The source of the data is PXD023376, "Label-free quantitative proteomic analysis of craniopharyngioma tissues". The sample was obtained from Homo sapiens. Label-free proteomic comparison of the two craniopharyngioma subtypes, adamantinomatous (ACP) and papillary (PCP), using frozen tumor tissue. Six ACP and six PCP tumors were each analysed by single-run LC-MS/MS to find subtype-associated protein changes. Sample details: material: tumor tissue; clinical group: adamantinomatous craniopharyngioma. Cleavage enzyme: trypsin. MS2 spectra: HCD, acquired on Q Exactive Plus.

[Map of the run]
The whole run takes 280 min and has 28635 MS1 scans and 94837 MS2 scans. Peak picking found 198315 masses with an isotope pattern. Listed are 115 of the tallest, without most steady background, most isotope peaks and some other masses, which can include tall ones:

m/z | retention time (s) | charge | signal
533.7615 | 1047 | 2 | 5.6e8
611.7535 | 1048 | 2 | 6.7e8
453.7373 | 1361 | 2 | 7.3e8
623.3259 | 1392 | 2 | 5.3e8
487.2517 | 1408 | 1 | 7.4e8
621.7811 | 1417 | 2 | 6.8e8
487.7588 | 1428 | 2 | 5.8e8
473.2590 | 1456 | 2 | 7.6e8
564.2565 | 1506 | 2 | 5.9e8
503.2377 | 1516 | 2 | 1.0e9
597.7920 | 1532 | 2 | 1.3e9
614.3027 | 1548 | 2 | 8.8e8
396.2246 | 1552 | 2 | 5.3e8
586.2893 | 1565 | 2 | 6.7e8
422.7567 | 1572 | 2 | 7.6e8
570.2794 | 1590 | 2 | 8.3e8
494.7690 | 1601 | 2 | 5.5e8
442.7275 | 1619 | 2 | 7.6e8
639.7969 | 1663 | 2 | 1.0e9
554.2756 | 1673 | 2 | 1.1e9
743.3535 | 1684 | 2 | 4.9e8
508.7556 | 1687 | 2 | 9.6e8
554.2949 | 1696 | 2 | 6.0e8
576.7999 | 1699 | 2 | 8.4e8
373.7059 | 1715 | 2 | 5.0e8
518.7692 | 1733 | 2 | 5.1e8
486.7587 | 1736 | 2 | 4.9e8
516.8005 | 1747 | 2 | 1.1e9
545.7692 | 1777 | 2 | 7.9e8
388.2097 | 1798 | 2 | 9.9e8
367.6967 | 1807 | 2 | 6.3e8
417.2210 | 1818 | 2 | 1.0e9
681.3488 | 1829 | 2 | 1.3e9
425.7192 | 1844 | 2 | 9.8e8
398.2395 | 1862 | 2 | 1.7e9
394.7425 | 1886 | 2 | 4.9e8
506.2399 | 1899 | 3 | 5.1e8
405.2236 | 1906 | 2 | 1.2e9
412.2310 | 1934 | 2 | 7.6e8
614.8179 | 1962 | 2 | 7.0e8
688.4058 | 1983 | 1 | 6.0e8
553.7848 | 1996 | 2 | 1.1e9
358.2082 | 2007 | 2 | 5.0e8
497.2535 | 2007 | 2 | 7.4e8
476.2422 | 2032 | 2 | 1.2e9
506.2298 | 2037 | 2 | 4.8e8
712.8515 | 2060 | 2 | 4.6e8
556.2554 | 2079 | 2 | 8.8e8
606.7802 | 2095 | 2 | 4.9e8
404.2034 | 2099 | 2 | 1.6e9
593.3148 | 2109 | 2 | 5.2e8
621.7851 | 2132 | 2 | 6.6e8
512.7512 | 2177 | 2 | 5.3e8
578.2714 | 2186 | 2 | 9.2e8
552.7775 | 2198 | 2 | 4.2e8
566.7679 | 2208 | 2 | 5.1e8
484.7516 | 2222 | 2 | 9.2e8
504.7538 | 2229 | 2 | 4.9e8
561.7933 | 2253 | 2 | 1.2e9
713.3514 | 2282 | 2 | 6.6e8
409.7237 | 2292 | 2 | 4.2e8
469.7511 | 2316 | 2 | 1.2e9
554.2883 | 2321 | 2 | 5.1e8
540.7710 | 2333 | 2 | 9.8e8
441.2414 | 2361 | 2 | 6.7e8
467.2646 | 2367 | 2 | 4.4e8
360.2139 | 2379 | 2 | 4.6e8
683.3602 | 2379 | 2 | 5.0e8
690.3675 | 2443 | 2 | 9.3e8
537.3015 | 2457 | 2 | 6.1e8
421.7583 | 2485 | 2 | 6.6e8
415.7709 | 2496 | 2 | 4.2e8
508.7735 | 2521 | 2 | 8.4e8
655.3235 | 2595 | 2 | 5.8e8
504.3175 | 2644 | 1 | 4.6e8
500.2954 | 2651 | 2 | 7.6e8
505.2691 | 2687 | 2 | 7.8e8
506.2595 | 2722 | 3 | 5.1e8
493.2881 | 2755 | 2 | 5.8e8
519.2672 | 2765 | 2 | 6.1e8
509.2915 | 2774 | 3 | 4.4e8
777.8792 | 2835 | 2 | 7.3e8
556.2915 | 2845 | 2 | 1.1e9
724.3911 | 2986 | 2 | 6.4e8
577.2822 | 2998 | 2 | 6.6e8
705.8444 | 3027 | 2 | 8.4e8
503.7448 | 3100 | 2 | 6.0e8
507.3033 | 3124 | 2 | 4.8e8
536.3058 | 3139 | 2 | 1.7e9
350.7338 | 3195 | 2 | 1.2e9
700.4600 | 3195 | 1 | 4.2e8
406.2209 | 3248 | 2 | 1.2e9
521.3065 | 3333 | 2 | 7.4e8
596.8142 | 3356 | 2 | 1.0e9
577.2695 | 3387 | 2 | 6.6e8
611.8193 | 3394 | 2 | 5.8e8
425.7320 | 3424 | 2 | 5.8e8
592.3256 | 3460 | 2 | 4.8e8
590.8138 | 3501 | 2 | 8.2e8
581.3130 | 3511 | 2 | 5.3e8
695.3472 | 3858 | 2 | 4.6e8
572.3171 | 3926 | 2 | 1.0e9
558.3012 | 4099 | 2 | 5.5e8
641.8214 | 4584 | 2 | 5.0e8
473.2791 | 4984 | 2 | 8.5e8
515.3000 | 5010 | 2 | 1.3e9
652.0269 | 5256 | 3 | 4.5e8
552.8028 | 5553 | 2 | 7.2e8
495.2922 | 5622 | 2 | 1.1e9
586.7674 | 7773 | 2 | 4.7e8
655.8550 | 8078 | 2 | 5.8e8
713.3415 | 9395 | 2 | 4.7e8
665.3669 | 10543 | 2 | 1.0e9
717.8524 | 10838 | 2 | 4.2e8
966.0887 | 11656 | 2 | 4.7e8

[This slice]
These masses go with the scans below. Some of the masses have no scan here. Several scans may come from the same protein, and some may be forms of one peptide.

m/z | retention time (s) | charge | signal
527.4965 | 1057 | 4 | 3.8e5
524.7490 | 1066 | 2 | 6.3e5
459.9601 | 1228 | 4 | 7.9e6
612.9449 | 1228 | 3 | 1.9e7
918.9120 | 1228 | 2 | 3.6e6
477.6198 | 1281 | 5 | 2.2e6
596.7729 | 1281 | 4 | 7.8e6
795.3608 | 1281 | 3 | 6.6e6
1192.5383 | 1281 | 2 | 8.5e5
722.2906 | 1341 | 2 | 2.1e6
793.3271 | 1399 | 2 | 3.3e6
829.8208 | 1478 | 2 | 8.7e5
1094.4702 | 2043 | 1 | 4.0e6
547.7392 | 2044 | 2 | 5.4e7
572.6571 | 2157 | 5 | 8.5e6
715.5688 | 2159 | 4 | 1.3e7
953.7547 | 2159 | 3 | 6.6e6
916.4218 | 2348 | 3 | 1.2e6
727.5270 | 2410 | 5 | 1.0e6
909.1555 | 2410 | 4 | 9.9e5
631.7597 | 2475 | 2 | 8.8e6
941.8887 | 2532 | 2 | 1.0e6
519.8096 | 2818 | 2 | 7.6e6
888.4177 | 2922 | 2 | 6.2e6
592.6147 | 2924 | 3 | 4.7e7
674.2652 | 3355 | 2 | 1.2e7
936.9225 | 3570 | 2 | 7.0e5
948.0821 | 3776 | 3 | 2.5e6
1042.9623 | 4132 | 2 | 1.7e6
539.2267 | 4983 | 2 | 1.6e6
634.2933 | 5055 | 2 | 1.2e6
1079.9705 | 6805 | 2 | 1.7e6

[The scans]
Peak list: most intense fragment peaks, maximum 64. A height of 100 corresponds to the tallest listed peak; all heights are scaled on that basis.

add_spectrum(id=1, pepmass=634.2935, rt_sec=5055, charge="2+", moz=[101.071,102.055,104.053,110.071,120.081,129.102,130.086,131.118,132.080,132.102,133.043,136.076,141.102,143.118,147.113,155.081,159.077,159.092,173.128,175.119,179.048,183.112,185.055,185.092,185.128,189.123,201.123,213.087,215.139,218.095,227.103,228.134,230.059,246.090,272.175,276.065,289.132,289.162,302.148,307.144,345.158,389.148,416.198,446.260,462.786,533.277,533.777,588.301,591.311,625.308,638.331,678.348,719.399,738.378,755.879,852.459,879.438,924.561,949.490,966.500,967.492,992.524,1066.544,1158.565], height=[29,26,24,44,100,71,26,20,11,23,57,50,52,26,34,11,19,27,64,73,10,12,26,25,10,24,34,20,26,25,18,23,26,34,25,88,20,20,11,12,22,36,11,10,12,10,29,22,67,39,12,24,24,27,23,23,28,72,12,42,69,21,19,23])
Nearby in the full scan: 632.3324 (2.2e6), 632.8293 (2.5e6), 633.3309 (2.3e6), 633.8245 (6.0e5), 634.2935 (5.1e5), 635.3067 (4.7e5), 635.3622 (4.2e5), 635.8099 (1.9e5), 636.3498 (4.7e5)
Best candidate: C(cam)DLC(cam)KPGFTGL, 99%
Labelled peaks: {"132.102": "y1", "189.123": "y2", "591.311": "y6", "879.438": "y8", "992.524": "y9", "276.065": "b2", "389.148": "b3", "133.043": "a1", "302.148": "int(PGF)", "120.081": "immonium F"}

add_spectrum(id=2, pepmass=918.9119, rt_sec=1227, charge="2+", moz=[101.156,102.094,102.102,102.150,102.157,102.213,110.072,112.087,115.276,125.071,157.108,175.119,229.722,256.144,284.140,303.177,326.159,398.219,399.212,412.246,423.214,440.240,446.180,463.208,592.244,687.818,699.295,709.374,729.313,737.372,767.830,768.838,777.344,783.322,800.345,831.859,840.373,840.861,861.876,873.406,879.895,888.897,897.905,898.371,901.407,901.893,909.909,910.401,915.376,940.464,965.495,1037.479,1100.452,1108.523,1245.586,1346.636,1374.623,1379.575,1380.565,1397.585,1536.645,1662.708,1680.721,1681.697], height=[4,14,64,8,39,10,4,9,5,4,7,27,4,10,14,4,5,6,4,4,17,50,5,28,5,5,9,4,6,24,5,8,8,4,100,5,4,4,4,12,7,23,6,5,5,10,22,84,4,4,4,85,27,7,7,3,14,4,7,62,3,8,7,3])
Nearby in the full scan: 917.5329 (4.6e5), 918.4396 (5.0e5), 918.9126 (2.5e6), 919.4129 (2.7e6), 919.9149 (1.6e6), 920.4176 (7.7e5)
Best candidate: PWRPAEGQDAHEC(cam)QR, 99%
Labelled peaks: {"175.119": "y1", "303.177": "y2", "463.208": "y3", "592.244": "y4", "729.313": "y5", "800.345": "y6", "915.376": "y7", "1100.452": "y9", "1397.585": "y12", "699.295": "y12(2+)", "777.344": "y13(2+)", "284.140": "b2", "440.240": "b3", "737.372": "b6", "1037.479": "b9", "1108.523": "b10", "1245.586": "b11", "1374.623": "b12", "687.818": "b12(2+)", "767.830": "b13(2+)", "1662.708": "b14", "831.859": "b14(2+)", "157.108": "y1-H2O", "446.180": "y3-NH3", "783.322": "y6-NH3", "1379.575": "y12-H2O", "1380.565": "y12-NH3", "1536.645": "y13-NH3", "768.838": "y13-NH3(2+)", "861.876": "y14-NH3(2+)", "423.214": "b3-NH3", "256.144": "a2", "412.246": "a3", "709.374": "a6", "909.909": "parent-H2O(2+)", "910.401": "parent-NH3(2+)", "110.072": "immonium H", "112.087": "immonium R-NH3"}

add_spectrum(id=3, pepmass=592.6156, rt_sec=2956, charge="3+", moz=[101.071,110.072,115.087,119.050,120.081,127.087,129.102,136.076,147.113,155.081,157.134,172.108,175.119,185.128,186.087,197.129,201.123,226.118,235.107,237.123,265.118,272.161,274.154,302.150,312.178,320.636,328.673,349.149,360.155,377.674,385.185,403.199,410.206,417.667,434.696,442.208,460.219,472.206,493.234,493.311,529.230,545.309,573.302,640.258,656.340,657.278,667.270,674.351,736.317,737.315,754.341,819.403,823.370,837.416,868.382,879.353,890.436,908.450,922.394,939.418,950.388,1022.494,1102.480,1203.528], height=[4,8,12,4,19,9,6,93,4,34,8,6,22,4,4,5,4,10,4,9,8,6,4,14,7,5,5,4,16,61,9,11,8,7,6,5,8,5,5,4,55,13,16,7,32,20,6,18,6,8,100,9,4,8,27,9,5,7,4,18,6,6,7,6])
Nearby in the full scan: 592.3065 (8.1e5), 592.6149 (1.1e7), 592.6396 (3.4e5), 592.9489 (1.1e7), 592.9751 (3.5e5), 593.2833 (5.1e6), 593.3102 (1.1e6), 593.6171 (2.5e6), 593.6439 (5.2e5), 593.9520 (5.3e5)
Best candidate: PGFTGLTYANPQGC(cam)HR, 99%
Labelled peaks: {"175.119": "y1", "312.178": "y2", "472.206": "y3", "529.230": "y4", "265.118": "y4(2+)", "754.341": "y6", "377.674": "y6(2+)", "868.382": "y7", "434.696": "y7(2+)", "939.418": "y8", "1102.480": "y9", "1203.528": "y10", "155.081": "b2", "302.150": "b3", "403.199": "b4", "460.219": "b5", "573.302": "b6", "674.351": "b7", "837.416": "b8", "908.450": "b9", "1022.494": "b10", "640.258": "y5-NH3", "320.636": "y5-NH3(2+)", "737.315": "y6-NH3", "922.394": "y8-NH3", "385.185": "b4-H2O", "442.208": "b5-H2O", "656.340": "b7-H2O", "819.403": "b8-H2O", "890.436": "b9-H2O", "127.087": "a2", "274.154": "a3", "545.309": "a6", "186.087": "int(AN)", "226.118": "int(PQ)", "235.107": "int(YA)", "272.161": "int(TGL)", "349.149": "int(YAN)", "101.071": "immonium Q", "110.072": "immonium H", "120.081": "immonium F", "136.076": "immonium Y"}

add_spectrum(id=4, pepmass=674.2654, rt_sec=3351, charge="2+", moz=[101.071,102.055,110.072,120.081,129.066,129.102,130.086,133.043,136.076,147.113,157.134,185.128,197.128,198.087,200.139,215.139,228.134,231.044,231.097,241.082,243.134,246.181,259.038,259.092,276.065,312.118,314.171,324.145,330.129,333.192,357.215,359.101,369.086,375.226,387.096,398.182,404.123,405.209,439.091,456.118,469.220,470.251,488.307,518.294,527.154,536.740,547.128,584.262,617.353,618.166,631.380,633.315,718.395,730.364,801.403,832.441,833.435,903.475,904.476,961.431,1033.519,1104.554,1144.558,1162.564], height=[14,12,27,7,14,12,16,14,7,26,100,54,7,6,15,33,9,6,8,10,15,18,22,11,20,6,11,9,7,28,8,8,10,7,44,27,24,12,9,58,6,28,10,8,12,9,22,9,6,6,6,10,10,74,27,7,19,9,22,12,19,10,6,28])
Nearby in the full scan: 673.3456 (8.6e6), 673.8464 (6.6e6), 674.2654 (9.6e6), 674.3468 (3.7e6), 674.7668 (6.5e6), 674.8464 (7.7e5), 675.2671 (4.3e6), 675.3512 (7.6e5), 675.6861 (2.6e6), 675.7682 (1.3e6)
Best candidate: C(pyrocam)DQC(cam)APYHWK, 75%
Labelled peaks: {"147.113": "y1", "333.192": "y2", "470.251": "y3", "633.315": "y4", "730.364": "y5", "801.403": "y6", "961.431": "y7", "259.038": "b2", "387.096": "b3", "547.128": "b4", "618.166": "b5", "129.102": "y1-H2O", "130.086": "y1-NH3", "536.740": "y8-NH3(2+)", "369.086": "b3-H2O", "231.044": "a2", "359.101": "a3", "398.182": "int(PYH)", "404.123": "int(DQC(cam))", "469.220": "int(APYH)", "584.262": "int(PYHW)", "101.071": "immonium Q", "110.072": "immonium H", "133.043": "immonium C(cam)", "136.076": "immonium Y"}

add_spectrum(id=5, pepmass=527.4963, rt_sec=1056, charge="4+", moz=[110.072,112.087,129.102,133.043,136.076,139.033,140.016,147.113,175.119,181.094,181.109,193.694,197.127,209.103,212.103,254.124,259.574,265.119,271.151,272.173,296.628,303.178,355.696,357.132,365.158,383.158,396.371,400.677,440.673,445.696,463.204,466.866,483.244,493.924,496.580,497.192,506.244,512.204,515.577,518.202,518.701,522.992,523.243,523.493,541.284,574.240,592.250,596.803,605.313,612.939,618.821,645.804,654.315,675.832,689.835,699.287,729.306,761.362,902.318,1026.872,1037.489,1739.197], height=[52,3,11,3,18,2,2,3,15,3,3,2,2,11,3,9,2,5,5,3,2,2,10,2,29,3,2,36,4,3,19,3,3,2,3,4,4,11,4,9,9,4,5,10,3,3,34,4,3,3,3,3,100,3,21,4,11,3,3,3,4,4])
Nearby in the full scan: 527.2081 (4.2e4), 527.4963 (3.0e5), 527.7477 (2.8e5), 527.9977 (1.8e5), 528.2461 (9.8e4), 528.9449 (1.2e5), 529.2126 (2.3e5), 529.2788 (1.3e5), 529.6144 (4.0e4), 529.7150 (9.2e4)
Relative to scan 2, this peptide measures about 270.15 Da heavier. Shared peaks include scan 2's y1, y2, y3, y4, y5 and y12(2+).
Best candidate: NRPWRPAEGQDAHEC(cam)QR, 99%
Labelled peaks: {"175.119": "y1", "303.178": "y2", "463.204": "y3", "592.250": "y4", "296.628": "y4(2+)", "729.306": "y5", "365.158": "y5(2+)", "400.677": "y6(2+)", "699.287": "y12(2+)", "612.939": "y15(3+)", "271.151": "b2", "355.696": "b5(2+)", "596.803": "b10(2+)", "654.315": "b11(2+)", "689.835": "b12(2+)", "574.240": "y4-H2O", "254.124": "b2-NH3", "645.804": "b11-NH3(2+)", "522.992": "parent-H2O(4+)", "523.243": "parent-NH3(4+)", "181.109": "int(AH-CO)", "209.103": "int(AH)", "110.072": "immonium H", "112.087": "immonium R-NH3", "133.043": "immonium C(cam)", "523.493": "parent-NH3(4+) iso1"}

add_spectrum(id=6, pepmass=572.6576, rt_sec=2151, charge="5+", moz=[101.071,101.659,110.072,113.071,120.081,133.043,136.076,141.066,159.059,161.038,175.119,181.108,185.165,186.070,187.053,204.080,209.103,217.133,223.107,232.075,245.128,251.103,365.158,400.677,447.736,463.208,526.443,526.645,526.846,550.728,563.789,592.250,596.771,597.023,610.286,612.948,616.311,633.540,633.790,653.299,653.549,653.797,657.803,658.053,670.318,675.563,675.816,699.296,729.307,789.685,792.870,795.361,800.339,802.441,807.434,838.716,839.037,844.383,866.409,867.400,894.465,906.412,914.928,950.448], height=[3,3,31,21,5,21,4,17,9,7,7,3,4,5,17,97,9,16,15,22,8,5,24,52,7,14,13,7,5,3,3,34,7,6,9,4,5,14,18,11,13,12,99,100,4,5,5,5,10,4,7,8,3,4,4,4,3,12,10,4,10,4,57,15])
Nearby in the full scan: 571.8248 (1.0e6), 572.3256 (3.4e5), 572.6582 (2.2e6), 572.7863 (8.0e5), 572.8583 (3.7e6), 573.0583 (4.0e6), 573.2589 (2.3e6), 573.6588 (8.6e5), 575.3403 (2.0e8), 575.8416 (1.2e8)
Against scan 5, this peptide measures about 752.30 Da heavier. Recurring here: that scan's y1, y3, y4, y5, y5(2+), y6(2+), y12(2+) and y15(3+).
Best candidate: C(cam)APFYNNRPWRPAEGQDAHEC(cam)QR, 99%
Labelled peaks: {"175.119": "y1", "463.208": "y3", "592.250": "y4", "729.307": "y5", "365.158": "y5(2+)", "800.339": "y6", "400.677": "y6(2+)", "550.728": "y9(2+)", "699.296": "y12(2+)", "612.948": "y15(3+)", "795.361": "y19(3+)", "844.383": "y20(3+)", "526.443": "y21(5+)", "232.075": "b2", "653.797": "b10(2+)", "133.043": "a1", "204.080": "a2", "101.071": "immonium Q", "110.072": "immonium H", "120.081": "immonium F", "136.076": "immonium Y", "526.645": "y21(5+) iso1", "526.846": "y21(5+) iso2"}

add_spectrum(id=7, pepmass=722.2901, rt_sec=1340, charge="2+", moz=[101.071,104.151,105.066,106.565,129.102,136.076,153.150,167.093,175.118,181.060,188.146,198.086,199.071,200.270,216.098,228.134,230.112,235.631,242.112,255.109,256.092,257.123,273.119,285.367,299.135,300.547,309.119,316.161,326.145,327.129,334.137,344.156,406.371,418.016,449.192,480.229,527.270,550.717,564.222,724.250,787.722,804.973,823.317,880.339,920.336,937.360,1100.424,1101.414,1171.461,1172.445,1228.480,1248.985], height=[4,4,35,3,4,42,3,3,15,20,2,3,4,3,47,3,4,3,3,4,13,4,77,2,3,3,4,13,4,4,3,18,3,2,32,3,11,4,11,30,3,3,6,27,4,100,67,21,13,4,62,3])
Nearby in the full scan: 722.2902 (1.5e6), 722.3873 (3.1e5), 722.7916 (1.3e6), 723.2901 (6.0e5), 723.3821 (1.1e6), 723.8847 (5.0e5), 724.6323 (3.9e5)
Best candidate: SQGAYGGVC(cam)DNC(cam)R, 99%
Labelled peaks: {"175.118": "y1", "449.192": "y3", "564.222": "y4", "724.250": "y5", "823.317": "y6", "880.339": "y7", "937.360": "y8", "1100.424": "y9", "550.717": "y9(2+)", "1171.461": "y10", "1228.480": "y11", "216.098": "b2", "273.119": "b3", "344.156": "b4", "920.336": "y8-NH3", "198.086": "b2-H2O", "199.071": "b2-NH3", "255.109": "b3-H2O", "256.092": "b3-NH3", "326.145": "b4-H2O", "327.129": "b4-NH3", "316.161": "a4", "257.123": "int(QGA)", "101.071": "immonium Q", "136.076": "immonium Y"}

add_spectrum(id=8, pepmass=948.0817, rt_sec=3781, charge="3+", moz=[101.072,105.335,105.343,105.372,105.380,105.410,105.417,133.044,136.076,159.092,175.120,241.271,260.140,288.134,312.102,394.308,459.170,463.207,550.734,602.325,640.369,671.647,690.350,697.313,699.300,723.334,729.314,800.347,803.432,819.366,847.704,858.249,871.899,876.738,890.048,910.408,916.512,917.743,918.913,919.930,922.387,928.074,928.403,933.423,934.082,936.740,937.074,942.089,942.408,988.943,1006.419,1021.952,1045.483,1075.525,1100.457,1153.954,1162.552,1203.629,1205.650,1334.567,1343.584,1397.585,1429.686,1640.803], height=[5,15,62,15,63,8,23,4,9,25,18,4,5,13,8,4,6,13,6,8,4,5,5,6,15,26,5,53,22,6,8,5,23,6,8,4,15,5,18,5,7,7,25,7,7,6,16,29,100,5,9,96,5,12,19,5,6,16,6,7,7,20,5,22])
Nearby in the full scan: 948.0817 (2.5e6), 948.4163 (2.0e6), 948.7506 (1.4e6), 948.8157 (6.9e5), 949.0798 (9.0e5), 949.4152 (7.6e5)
Best candidate: C(pyrocam)APFYNNRPWRPAEGQDAHEC(cam)QR, 40%
Labelled peaks: {"175.120": "y1", "463.207": "y3", "729.314": "y5", "800.347": "y6", "1100.457": "y9", "550.734": "y9(2+)", "1397.585": "y12", "699.300": "y12(2+)", "918.913": "y15(2+)", "876.738": "y21(3+)", "312.102": "b3", "459.170": "b4", "1006.419": "b8", "723.334": "b11(2+)", "871.899": "b14(2+)", "1021.952": "b17(2+)", "1334.567": "b22(2+)", "910.408": "y15-NH3(2+)", "1045.483": "y17-NH3(2+)", "942.089": "parent-H2O(3+)", "942.408": "parent-NH3(3+)", "101.072": "immonium Q", "133.044": "immonium C(cam)", "136.076": "immonium Y", "159.092": "immonium W"}

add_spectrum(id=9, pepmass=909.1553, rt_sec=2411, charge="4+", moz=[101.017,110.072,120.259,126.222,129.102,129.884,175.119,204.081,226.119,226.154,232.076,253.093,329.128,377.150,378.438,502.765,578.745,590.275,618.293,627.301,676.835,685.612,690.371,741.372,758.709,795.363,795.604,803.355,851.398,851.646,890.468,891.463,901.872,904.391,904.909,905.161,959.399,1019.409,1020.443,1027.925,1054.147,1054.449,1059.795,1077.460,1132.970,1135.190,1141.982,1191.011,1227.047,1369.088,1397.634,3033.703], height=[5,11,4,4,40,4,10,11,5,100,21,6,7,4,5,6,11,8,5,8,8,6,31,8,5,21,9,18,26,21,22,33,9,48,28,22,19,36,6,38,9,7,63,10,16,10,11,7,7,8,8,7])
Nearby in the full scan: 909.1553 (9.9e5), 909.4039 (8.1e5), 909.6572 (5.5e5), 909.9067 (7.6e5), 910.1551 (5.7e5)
Best candidate: C(cam)APKPGASAGPSTAVQVHDVC(cam)VC(cam)QHN(deam)TAGPNC(cam)ER, 90%
Labelled peaks: {"175.119": "y1", "803.355": "y7", "904.391": "y8", "1019.409": "y9", "578.745": "y10(2+)", "901.872": "y15(2+)", "959.399": "y16(2+)", "1027.925": "y17(2+)", "685.612": "y17(3+)", "1077.460": "y18(2+)", "1191.011": "y20(2+)", "1369.088": "y24(2+)", "1397.634": "y25(2+)", "1059.795": "y30(3+)", "232.076": "b2", "329.128": "b3", "627.301": "b14(2+)", "676.835": "b15(2+)", "1132.970": "y19-NH3(2+)", "618.293": "b14-H2O(2+)", "204.081": "a2", "904.909": "parent-NH3(4+)", "226.119": "int(PGA)", "226.154": "int(PK)", "253.093": "int(HD)", "110.072": "immonium H", "905.161": "parent-NH3(4+) iso1"}

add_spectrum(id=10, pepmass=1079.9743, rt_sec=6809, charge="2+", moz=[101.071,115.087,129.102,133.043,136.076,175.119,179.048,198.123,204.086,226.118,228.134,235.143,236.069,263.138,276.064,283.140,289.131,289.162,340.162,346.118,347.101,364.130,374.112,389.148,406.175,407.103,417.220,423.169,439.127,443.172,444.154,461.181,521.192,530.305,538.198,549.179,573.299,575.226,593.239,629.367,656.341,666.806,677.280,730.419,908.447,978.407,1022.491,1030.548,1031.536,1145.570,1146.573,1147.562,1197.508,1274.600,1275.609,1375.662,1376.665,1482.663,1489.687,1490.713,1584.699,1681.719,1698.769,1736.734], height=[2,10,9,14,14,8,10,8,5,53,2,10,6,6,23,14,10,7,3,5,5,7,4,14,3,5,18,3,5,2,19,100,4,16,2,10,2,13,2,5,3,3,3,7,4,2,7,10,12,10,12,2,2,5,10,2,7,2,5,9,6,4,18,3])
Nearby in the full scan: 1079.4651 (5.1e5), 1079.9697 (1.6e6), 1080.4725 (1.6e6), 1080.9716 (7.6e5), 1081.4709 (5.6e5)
Compared with scan 1, this peptide measures about 891.36 Da heavier. Shared peaks include that scan's b2 and b3. Shifted by that mass: that scan's y6 to 1482.663 (y14 here).
Best candidate: C(cam)DLC(cam)KPGFTGLTYANPQGC(cam), 99%
Labelled peaks: {"179.048": "y1", "236.069": "y2", "364.130": "y3", "461.181": "y4", "575.226": "y5", "1482.663": "y14", "276.064": "b2", "389.148": "b3", "549.179": "b4", "677.280": "b5", "978.407": "b8", "1584.699": "b14", "1698.769": "b15", "346.118": "y3-H2O", "347.101": "y3-NH3", "443.172": "y4-H2O", "444.154": "y4-NH3", "666.806": "b12-H2O(2+)", "1681.719": "b15-NH3", "133.043": "a1", "198.123": "int(PQ-CO)", "226.118": "int(PQ)", "283.140": "int(ANP)", "289.131": "int(C(cam)K)", "340.162": "int(NPQ)", "573.299": "int(PGFTGL)", "101.071": "immonium Q", "136.076": "immonium Y"}

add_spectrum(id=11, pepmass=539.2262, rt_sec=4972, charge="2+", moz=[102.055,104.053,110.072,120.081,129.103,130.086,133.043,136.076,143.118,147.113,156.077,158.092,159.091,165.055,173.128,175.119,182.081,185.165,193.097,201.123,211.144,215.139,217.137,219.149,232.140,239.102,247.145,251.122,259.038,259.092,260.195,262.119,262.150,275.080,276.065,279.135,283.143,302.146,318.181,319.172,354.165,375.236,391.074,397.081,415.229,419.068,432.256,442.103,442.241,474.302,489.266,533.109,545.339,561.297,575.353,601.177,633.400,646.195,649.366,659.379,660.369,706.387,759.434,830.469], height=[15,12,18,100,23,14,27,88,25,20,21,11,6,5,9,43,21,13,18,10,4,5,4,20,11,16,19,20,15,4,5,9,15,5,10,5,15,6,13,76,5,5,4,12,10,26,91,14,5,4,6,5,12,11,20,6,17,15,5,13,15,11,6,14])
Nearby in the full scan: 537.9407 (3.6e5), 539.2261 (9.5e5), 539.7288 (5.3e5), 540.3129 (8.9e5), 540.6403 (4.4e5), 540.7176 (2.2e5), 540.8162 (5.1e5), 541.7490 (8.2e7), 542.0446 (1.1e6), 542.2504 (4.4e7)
Best candidate: C(pyrocam)DC(cam)NILGSR, 75%
Labelled peaks: {"175.119": "y1", "262.150": "y2", "319.172": "y3", "432.256": "y4", "545.339": "y5", "659.379": "y6", "259.038": "b2", "419.068": "b3", "533.109": "b4", "646.195": "b5", "158.092": "y1-NH3", "302.146": "y3-NH3", "415.229": "y4-NH3", "391.074": "a3", "133.043": "immonium C(cam)"}

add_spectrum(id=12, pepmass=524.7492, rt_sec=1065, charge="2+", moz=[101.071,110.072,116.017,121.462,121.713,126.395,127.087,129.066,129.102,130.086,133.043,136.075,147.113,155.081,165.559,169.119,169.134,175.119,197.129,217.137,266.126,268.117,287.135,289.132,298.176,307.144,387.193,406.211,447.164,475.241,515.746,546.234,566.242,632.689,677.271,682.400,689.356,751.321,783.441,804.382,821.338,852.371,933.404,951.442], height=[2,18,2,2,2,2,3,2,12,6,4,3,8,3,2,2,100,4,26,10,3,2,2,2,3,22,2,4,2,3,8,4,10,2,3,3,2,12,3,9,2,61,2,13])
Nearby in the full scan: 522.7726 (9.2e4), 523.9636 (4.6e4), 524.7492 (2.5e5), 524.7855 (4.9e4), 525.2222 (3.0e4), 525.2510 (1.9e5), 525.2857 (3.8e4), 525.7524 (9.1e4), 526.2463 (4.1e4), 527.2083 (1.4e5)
Best candidate: PVTGQC(cam)VC(cam)K, 99%
Labelled peaks: {"147.113": "y1", "307.144": "y2", "406.211": "y3", "566.242": "y4", "751.321": "y6", "852.371": "y7", "951.442": "y8", "197.129": "b2", "298.176": "b3", "129.102": "y1-H2O", "130.086": "y1-NH3", "289.132": "y2-H2O", "677.271": "y5-NH3", "169.134": "a2", "515.746": "parent-H2O(2+)", "287.135": "int(TGQ)", "447.164": "int(TGQC(cam))", "101.071": "immonium Q", "133.043": "immonium C(cam)"}

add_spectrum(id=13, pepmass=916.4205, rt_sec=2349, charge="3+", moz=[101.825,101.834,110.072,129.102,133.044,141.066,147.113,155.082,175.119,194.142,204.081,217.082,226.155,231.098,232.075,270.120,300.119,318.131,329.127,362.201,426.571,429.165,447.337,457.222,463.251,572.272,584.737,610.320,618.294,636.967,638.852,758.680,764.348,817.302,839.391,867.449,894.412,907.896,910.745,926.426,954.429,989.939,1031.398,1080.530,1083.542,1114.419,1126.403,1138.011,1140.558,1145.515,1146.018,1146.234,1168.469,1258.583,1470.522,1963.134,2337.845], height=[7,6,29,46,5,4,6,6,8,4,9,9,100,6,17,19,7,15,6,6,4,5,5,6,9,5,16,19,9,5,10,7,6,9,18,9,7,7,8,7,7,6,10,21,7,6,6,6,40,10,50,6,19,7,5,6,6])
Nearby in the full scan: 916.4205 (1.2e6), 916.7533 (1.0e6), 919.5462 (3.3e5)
Compared with scan 9, the neutral mass is about 886.35 Da lighter. Recurring here: that scan's b2 and b3. Shifted by that mass, divided by the ion's charge: that scan's y17(2+) to 584.737 (y9(2+) here).
Best candidate: C(cam)APKPGASAGPSTAVQVHDVC(cam)VC(cam)QHN, 90%
Labelled peaks: {"270.120": "y2", "817.302": "y6", "1031.398": "y8", "1168.469": "y9", "584.737": "y9(2+)", "954.429": "y17(2+)", "989.939": "y18(2+)", "1146.018": "y22(2+)", "1258.583": "y24(2+)", "839.391": "y24(3+)", "232.075": "b2", "329.127": "b3", "457.222": "b4", "618.294": "b14-H2O(2+)", "133.044": "a1", "204.081": "a2", "910.745": "parent-NH3(3+)", "110.072": "immonium H"}

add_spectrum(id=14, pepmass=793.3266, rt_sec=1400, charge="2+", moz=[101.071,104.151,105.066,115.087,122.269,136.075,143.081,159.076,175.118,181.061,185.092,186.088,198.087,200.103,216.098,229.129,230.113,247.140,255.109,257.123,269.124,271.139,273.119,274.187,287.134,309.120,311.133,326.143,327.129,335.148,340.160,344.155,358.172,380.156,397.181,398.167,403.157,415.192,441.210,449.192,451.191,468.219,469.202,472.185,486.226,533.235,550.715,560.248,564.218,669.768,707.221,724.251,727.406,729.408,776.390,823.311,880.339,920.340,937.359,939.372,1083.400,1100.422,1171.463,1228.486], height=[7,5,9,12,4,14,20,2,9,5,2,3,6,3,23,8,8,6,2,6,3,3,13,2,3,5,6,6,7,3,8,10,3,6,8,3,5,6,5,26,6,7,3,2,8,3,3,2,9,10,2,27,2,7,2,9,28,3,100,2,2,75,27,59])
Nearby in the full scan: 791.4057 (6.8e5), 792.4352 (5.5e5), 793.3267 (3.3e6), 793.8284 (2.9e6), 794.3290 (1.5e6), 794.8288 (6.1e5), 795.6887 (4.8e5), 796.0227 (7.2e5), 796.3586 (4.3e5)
Compared with scan 7, this peptide measures about 142.07 Da heavier. The peaks in common include that scan's y5, y6, y7, y8, y9, y9(2+), y10 and y11. Moved by the same mass: that scan's b2 to 358.172 (b4 here), b3 to 415.192 (b5 here), b4 to 486.226 (b6 here).
Best candidate: AASQGAYGGVC(cam)DNC(cam)R, 99%
Labelled peaks: {"175.118": "y1", "335.148": "y2", "449.192": "y3", "564.218": "y4", "724.251": "y5", "823.311": "y6", "880.339": "y7", "937.359": "y8", "1100.422": "y9", "550.715": "y9(2+)", "1171.463": "y10", "1228.486": "y11", "143.081": "b2", "230.113": "b3", "358.172": "b4", "415.192": "b5", "486.226": "b6", "707.221": "y5-NH3", "920.340": "y8-NH3", "1083.400": "y9-NH3", "669.768": "y12-H2O(2+)", "340.160": "b4-H2O", "397.181": "b5-H2O", "398.167": "b5-NH3", "468.219": "b6-H2O", "469.202": "b6-NH3", "115.087": "a2", "159.076": "int(AS)", "186.088": "int(QG)", "198.087": "int(SQ-H2O)", "216.098": "int(SQ)", "255.109": "int(SQG-H2O)", "257.123": "int(QGA)", "269.124": "int(ASQ-H2O)", "273.119": "int(SQG)", "287.134": "int(ASQ)", "344.155": "int(ASQG)", "101.071": "immonium Q", "136.075": "immonium Y"}

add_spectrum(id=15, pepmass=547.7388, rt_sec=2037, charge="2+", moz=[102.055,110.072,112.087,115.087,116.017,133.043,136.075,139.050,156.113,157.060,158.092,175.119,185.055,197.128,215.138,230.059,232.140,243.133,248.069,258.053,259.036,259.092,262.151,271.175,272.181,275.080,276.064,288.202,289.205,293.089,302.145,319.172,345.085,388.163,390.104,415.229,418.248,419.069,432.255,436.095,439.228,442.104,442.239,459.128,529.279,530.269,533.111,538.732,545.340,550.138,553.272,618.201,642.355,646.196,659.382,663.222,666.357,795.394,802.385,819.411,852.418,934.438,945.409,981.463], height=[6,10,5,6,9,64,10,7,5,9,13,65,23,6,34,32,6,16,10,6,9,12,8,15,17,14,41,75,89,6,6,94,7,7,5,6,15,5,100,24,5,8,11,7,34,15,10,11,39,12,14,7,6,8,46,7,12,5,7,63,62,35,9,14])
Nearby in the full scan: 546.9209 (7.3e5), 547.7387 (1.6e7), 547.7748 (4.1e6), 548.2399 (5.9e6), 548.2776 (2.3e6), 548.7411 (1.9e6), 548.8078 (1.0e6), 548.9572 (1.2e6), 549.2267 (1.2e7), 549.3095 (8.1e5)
Best candidate: C(cam)DC(cam)NILGSR, 99%
Labelled peaks: {"175.119": "y1", "262.151": "y2", "319.172": "y3", "432.255": "y4", "545.340": "y5", "659.382": "y6", "819.411": "y7", "934.438": "y8", "276.064": "b2", "436.095": "b3", "550.138": "b4", "663.222": "b5", "158.092": "y1-NH3", "302.145": "y3-NH3", "415.229": "y4-NH3", "642.355": "y6-NH3", "802.385": "y7-NH3", "258.053": "b2-H2O", "533.111": "b4-NH3", "646.196": "b5-NH3", "133.043": "a1", "248.069": "a2", "538.732": "parent-H2O(2+)", "275.080": "int(C(cam)N)", "388.163": "int(C(cam)NI)", "390.104": "int(DC(cam)N)", "112.087": "immonium R-NH3"}

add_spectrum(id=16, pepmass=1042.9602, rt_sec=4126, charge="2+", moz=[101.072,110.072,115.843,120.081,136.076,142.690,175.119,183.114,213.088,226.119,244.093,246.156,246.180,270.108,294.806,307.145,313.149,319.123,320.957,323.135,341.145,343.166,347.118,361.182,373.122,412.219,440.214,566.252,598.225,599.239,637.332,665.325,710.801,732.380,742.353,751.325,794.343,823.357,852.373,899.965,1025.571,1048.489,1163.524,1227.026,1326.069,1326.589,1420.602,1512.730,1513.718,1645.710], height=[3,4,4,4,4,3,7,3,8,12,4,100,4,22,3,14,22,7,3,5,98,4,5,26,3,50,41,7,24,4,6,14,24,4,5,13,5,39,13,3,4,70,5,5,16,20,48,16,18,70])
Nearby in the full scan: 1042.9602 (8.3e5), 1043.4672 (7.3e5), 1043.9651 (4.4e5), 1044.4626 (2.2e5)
Compared with scan 12, the neutral mass is about 1036.42 Da heavier. The peaks in common include that scan's y2, y4, y6 and y7.
Best candidate: PDGAVPGAPC(cam)DPVTGQC(cam)VC(cam)K, 99%
Labelled peaks: {"307.145": "y2", "566.252": "y4", "751.325": "y6", "852.373": "y7", "1048.489": "y9", "1163.524": "y10", "1420.602": "y12", "710.801": "y12(2+)", "1645.710": "y15", "823.357": "y15(2+)", "213.088": "b2", "270.108": "b3", "341.145": "b4", "440.214": "b5", "665.325": "b8", "323.135": "b4-H2O", "313.149": "a4", "412.219": "a5", "637.332": "a8", "226.119": "int(PGA)", "244.093": "int(DGA)", "598.225": "int(PGAPC(cam)D)", "101.072": "immonium Q"}

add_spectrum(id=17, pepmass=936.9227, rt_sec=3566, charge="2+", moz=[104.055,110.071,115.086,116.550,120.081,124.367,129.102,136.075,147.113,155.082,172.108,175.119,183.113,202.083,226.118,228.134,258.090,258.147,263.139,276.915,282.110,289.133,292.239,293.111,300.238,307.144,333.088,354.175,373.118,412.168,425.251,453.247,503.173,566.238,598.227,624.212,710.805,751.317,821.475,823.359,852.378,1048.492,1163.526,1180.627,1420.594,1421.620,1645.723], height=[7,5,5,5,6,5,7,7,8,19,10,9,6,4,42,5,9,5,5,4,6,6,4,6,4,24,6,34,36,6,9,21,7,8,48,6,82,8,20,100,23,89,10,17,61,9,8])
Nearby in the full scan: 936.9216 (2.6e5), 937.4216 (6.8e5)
Relative to scan 16, the neutral mass is about 212.07 Da lighter. Recurring here: that scan's y6, y7, y9, y10, y12, y12(2+), y15 and y15(2+). Shifted by that mass: scan 16's b5 to 228.134 (b3 here), b8 to 453.247 (b6 here).
Best candidate: GAVPGAPC(cam)DPVTGQC(cam)VC(cam)K, 99%
Labelled peaks: {"147.113": "y1", "307.144": "y2", "566.238": "y4", "751.317": "y6", "852.378": "y7", "1048.492": "y9", "1163.526": "y10", "1420.594": "y12", "710.805": "y12(2+)", "1645.723": "y15", "823.359": "y15(2+)", "228.134": "b3", "453.247": "b6", "129.102": "y1-H2O", "289.133": "y2-H2O", "425.251": "a6", "155.082": "int(PG)", "226.118": "int(PGA)", "258.090": "int(PC(cam))", "258.147": "int(VTG)", "373.118": "int(PC(cam)D)", "598.227": "int(PGAPC(cam)D)"}

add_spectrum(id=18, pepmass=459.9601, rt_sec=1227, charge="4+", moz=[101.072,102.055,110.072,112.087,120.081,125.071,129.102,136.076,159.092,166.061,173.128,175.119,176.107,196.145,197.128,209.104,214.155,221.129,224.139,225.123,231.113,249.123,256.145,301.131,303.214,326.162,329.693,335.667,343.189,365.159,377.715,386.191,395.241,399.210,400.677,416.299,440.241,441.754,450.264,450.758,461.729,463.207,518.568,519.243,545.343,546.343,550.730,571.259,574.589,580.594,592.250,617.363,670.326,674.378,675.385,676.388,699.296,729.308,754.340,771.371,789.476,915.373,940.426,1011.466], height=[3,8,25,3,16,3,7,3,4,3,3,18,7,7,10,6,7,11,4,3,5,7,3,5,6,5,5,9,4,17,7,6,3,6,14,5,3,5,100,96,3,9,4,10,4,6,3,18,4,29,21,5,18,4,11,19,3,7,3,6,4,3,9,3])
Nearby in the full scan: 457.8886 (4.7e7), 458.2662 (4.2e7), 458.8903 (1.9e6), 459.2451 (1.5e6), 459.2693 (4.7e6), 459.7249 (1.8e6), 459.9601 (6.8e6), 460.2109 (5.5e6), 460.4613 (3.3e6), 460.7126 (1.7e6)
The same neutral mass as scan 2, in a different charge state and at about the same time. The peaks in common include scan 2's b3, y1, y3, y4, y5, y7 and y12(2+).
Best candidate: PWRPAEGQDAHEC(cam)QR, 99%
Labelled peaks: {"175.119": "y1", "463.207": "y3", "592.250": "y4", "729.308": "y5", "365.159": "y5(2+)", "400.677": "y6(2+)", "915.373": "y7", "550.730": "y9(2+)", "699.296": "y12(2+)", "518.568": "y13(3+)", "580.594": "y14(3+)", "440.241": "b3", "461.729": "b8(2+)", "519.243": "b9(2+)", "256.145": "a2", "101.072": "immonium Q", "102.055": "immonium E", "110.072": "immonium H", "112.087": "immonium R-NH3", "159.092": "immonium W"}

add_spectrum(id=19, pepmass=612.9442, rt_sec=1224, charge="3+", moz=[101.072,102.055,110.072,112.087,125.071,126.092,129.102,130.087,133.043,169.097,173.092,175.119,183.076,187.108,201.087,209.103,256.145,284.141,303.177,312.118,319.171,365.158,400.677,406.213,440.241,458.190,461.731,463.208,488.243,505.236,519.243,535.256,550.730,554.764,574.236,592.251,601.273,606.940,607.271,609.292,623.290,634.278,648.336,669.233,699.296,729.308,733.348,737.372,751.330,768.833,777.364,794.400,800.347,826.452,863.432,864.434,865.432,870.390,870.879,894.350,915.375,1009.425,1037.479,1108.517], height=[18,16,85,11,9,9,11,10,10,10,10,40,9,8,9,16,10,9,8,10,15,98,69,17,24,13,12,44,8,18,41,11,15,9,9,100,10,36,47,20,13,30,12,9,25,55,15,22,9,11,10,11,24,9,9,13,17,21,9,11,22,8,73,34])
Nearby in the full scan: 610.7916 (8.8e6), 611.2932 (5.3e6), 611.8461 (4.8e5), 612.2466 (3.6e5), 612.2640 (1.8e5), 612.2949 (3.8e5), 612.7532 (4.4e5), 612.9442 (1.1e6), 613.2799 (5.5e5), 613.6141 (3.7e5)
The same neutral mass as scan 18, in a different charge state and at about the same time. Shared peaks include that scan's y3, y4, y5, y5(2+), y6(2+), y7, y9(2+) and y12(2+).
Best candidate: PWRPAEGQDAHEC(cam)QR, 99%
Labelled peaks: {"175.119": "y1", "303.177": "y2", "463.208": "y3", "592.251": "y4", "729.308": "y5", "365.158": "y5(2+)", "800.347": "y6", "400.677": "y6(2+)", "915.375": "y7", "458.190": "y7(2+)", "550.730": "y9(2+)", "699.296": "y12(2+)", "870.390": "y14(2+)", "284.141": "b2", "440.241": "b3", "737.372": "b6", "794.400": "b7", "461.731": "b8(2+)", "1037.479": "b9", "519.243": "b9(2+)", "1108.517": "b10", "554.764": "b10(2+)", "623.290": "b11(2+)", "574.236": "y4-H2O", "768.833": "y13-NH3(2+)", "777.364": "b7-NH3", "256.145": "a2", "606.940": "parent-H2O(3+)", "607.271": "parent-NH3(3+)", "169.097": "int(PA)", "173.092": "int(AE-CO)", "183.076": "int(AE-H2O)", "201.087": "int(AE)", "209.103": "int(AH)", "101.072": "immonium Q", "102.055": "immonium E", "110.072": "immonium H", "112.087": "immonium R-NH3", "133.043": "immonium C(cam)"}

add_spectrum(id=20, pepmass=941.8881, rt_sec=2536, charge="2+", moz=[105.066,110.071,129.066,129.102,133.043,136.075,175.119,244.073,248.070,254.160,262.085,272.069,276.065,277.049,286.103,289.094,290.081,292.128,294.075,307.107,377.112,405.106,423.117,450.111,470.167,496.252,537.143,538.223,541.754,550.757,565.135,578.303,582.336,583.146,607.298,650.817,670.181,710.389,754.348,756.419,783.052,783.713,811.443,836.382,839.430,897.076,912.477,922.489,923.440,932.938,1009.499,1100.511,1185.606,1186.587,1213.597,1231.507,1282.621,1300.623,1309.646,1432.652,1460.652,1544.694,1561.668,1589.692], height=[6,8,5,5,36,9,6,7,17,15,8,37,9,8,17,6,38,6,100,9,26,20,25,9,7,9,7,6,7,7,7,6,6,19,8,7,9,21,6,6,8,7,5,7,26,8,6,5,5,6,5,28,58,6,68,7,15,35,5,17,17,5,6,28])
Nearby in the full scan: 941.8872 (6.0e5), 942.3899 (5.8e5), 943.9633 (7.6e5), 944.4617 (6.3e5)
Best candidate: RPGASIQETC(cam)ISC(cam)EC(cam)D, 99%
Labelled peaks: {"294.075": "y2", "423.117": "y3", "583.146": "y4", "670.181": "y5", "254.160": "b2", "582.336": "b6", "710.389": "b7", "839.430": "b8", "1100.511": "b10", "550.757": "b10(2+)", "1213.597": "b11", "607.298": "b11(2+)", "1300.623": "b12", "650.817": "b12(2+)", "1460.652": "b13", "1589.692": "b14", "276.065": "y2-H2O", "405.106": "y3-H2O", "565.135": "y4-H2O", "923.440": "b9-NH3", "541.754": "b10-H2O(2+)", "1282.621": "b12-H2O", "811.443": "a8", "1185.606": "a11", "1432.652": "a13", "129.066": "int(GA)", "244.073": "int(TC(cam)-H2O)", "248.070": "int(SC(cam))", "262.085": "int(TC(cam))", "272.069": "int(C(cam)E-H2O)", "290.081": "int(C(cam)E)", "377.112": "int(SC(cam)E)", "450.111": "int(C(cam)EC(cam))", "537.143": "int(SC(cam)EC(cam))", "133.043": "immonium C(cam)"}

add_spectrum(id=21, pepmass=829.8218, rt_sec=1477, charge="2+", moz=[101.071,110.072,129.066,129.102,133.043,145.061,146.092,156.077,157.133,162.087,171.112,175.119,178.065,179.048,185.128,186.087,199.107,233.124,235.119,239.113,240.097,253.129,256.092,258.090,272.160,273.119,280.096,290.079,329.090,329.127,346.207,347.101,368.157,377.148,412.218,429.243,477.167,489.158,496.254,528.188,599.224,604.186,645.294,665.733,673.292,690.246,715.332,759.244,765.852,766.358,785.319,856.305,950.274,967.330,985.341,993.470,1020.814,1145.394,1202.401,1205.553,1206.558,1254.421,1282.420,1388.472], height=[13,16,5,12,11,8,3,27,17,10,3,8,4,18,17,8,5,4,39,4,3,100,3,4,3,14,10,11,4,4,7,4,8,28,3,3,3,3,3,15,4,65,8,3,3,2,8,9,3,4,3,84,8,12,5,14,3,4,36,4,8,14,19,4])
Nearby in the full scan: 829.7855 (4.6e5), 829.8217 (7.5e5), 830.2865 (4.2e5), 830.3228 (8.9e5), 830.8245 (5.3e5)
Best candidate: LASGQGC(cam)EPC(cam)AC(cam)DPH, 99%
Labelled peaks: {"156.077": "y1", "253.129": "y2", "368.157": "y3", "528.188": "y4", "599.224": "y5", "856.305": "y7", "985.341": "y8", "1202.401": "y10", "665.733": "y11(2+)", "185.128": "b2", "272.160": "b3", "235.119": "y2-H2O", "967.330": "y8-H2O", "496.254": "b6-H2O", "785.319": "b8-H2O", "157.133": "a2", "145.061": "int(SG)", "186.087": "int(GQ)", "258.090": "int(PC(cam))", "273.119": "int(SGQ)", "290.079": "int(C(cam)E)", "329.090": "int(GC(cam)E-H2O)", "329.127": "int(PC(cam)A)", "347.101": "int(GC(cam)E)", "489.158": "int(PC(cam)AC(cam))", "604.186": "int(PC(cam)AC(cam)D)", "101.071": "immonium Q", "110.072": "immonium H", "133.043": "immonium C(cam)"}

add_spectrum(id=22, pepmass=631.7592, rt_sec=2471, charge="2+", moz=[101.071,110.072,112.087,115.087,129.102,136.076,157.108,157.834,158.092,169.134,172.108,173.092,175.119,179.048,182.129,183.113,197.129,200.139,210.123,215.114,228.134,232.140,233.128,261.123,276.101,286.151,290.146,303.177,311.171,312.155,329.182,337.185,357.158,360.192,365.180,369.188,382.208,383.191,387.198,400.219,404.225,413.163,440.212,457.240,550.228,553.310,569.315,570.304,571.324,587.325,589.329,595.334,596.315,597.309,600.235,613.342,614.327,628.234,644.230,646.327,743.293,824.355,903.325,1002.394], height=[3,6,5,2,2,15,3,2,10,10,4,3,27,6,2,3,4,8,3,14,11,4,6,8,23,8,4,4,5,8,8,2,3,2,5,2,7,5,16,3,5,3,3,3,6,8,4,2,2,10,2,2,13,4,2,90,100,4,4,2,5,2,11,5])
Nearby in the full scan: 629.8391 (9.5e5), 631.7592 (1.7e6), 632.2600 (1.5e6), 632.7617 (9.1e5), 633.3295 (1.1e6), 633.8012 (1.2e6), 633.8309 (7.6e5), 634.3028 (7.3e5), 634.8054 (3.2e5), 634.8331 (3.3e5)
Best candidate: YPVC(cam)VAC(cam)HPC(cam), 99%
Labelled peaks: {"179.048": "y1", "276.101": "y2", "413.163": "y3", "644.230": "y5", "743.293": "y6", "903.325": "y7", "1002.394": "y8", "550.228": "y9(2+)", "261.123": "b2", "360.192": "b3", "233.128": "a2", "110.072": "immonium H", "136.076": "immonium Y"}

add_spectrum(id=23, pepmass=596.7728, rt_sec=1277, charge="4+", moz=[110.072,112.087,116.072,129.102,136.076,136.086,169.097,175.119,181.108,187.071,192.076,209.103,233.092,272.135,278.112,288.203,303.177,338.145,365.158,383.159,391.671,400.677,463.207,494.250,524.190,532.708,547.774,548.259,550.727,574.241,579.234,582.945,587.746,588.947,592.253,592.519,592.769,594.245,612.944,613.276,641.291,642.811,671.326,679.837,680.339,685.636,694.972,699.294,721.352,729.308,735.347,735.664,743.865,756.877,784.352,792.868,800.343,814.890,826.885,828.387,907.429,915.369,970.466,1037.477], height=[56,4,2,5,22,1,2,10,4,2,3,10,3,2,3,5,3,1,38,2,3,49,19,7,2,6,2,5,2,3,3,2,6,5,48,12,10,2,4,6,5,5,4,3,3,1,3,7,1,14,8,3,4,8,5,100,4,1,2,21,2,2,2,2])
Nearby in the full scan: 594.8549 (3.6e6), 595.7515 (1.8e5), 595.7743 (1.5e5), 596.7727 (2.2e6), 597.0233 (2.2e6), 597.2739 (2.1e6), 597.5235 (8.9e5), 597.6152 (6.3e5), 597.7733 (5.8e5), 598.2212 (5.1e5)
Compared with scan 5, this peptide measures about 277.11 Da heavier. Shared peaks include scan 5's y2, y3, y4, y5, y5(2+), y6(2+), y12(2+) and y15(3+). Shifted by that mass, divided by the ion's charge: that scan's b2 to 548.259 (b4 here), b5(2+) to 494.250 (b7(2+) here), b10(2+) to 735.347 (b12(2+) here), b11(2+) to 792.868 (b13(2+) here), b12(2+) to 828.387 (b14(2+) here).
Best candidate: YNNRPWRPAEGQDAHEC(cam)QR, 99%
Labelled peaks: {"175.119": "y1", "303.177": "y2", "463.207": "y3", "592.253": "y4", "729.308": "y5", "365.158": "y5(2+)", "800.343": "y6", "400.677": "y6(2+)", "915.369": "y7", "550.727": "y9(2+)", "699.294": "y12(2+)", "612.944": "y15(3+)", "278.112": "b2", "548.259": "b4", "494.250": "b7(2+)", "642.811": "b10(2+)", "671.326": "b11(2+)", "735.347": "b12(2+)", "792.868": "b13(2+)", "828.387": "b14(2+)", "641.291": "b16(3+)", "574.241": "y4-H2O", "391.671": "y6-H2O(2+)", "970.466": "b7-NH3", "784.352": "b13-NH3(2+)", "592.519": "parent-NH3(4+)", "169.097": "int(PA)", "181.108": "int(AH-CO)", "187.071": "int(EG)", "209.103": "int(AH)", "338.145": "int(AHE)", "110.072": "immonium H", "112.087": "immonium R-NH3", "136.076": "immonium Y", "592.769": "parent-NH3(4+) iso1", "613.276": "y15(3+) iso1"}

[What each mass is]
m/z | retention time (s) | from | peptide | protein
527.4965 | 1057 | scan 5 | NRPWRPAEGQDAHEC(cam)QR | LAMB3
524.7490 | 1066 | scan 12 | PVTGQC(cam)VC(cam)K | LAMB3
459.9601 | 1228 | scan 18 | PWRPAEGQDAHEC(cam)QR | LAMB3
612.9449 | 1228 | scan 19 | PWRPAEGQDAHEC(cam)QR | LAMB3
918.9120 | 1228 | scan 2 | PWRPAEGQDAHEC(cam)QR | LAMB3
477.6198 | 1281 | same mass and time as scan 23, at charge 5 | YNNRPWRPAEGQDAHEC(cam)QR | LAMB3
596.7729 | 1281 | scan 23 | YNNRPWRPAEGQDAHEC(cam)QR | LAMB3
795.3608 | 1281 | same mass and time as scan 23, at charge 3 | YNNRPWRPAEGQDAHEC(cam)QR | LAMB3
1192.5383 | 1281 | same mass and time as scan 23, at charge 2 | YNNRPWRPAEGQDAHEC(cam)QR | LAMB3
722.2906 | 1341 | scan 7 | SQGAYGGVC(cam)DNC(cam)R | LAMB3
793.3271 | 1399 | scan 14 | AASQGAYGGVC(cam)DNC(cam)R | LAMB3
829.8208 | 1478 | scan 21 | LASGQGC(cam)EPC(cam)AC(cam)DPH | LAMB3
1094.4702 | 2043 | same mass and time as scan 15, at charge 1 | C(cam)DC(cam)NILGSR | LAMB3
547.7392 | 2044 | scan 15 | C(cam)DC(cam)NILGSR | LAMB3
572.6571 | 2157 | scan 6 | C(cam)APFYNNRPWRPAEGQDAHEC(cam)QR | LAMB3
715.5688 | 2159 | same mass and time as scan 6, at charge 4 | C(cam)APFYNNRPWRPAEGQDAHEC(cam)QR | LAMB3
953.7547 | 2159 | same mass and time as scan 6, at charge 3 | C(cam)APFYNNRPWRPAEGQDAHEC(cam)QR | LAMB3
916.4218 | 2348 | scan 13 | C(cam)APKPGASAGPSTAVQVHDVC(cam)VC(cam)QHN | LAMB3
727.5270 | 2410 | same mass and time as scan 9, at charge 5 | C(cam)APKPGASAGPSTAVQVHDVC(cam)VC(cam)QHN(deam)TAGPNC(cam)ER | LAMB3
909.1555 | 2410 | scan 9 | C(cam)APKPGASAGPSTAVQVHDVC(cam)VC(cam)QHN(deam)TAGPNC(cam)ER | LAMB3
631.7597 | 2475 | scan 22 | YPVC(cam)VAC(cam)HPC(cam) | LAMB3
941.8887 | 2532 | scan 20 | RPGASIQETC(cam)ISC(cam)EC(cam)D | LAMB3
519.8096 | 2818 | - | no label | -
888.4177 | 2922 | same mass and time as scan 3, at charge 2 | PGFTGLTYANPQGC(cam)HR | LAMB3
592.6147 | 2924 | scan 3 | PGFTGLTYANPQGC(cam)HR | LAMB3
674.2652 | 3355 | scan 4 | C(pyrocam)DQC(cam)APYHWK (uncertain) | LAMB3, if the peptide is right
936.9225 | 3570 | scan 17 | GAVPGAPC(cam)DPVTGQC(cam)VC(cam)K | LAMB3
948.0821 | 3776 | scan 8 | C(pyrocam)APFYNNRPWRPAEGQDAHEC(cam)QR (only a guess) | LAMB3, if the peptide is right
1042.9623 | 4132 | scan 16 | PDGAVPGAPC(cam)DPVTGQC(cam)VC(cam)K | LAMB3
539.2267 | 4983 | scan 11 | C(pyrocam)DC(cam)NILGSR (uncertain) | LAMB3, if the peptide is right
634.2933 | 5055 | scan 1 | C(cam)DLC(cam)KPGFTGL | LAMB3
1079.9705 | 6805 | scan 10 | C(cam)DLC(cam)KPGFTGLTYANPQGC(cam) | LAMB3

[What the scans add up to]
- Scans 1, 2, 3, 5, 6, 7, 9, 10, 12, 13, 14, 15, 16, 17, 18, 19, 20, 21, 22 and 23: 18 peptides of Laminin subunit beta-3 (LAMB3, Q13751). These scans cover residues 259-315, 333-347, 367-402, 410-439, 472-486 and 575-584 of its 1172 residues. Scans 4, 8 and 11 may belong here too.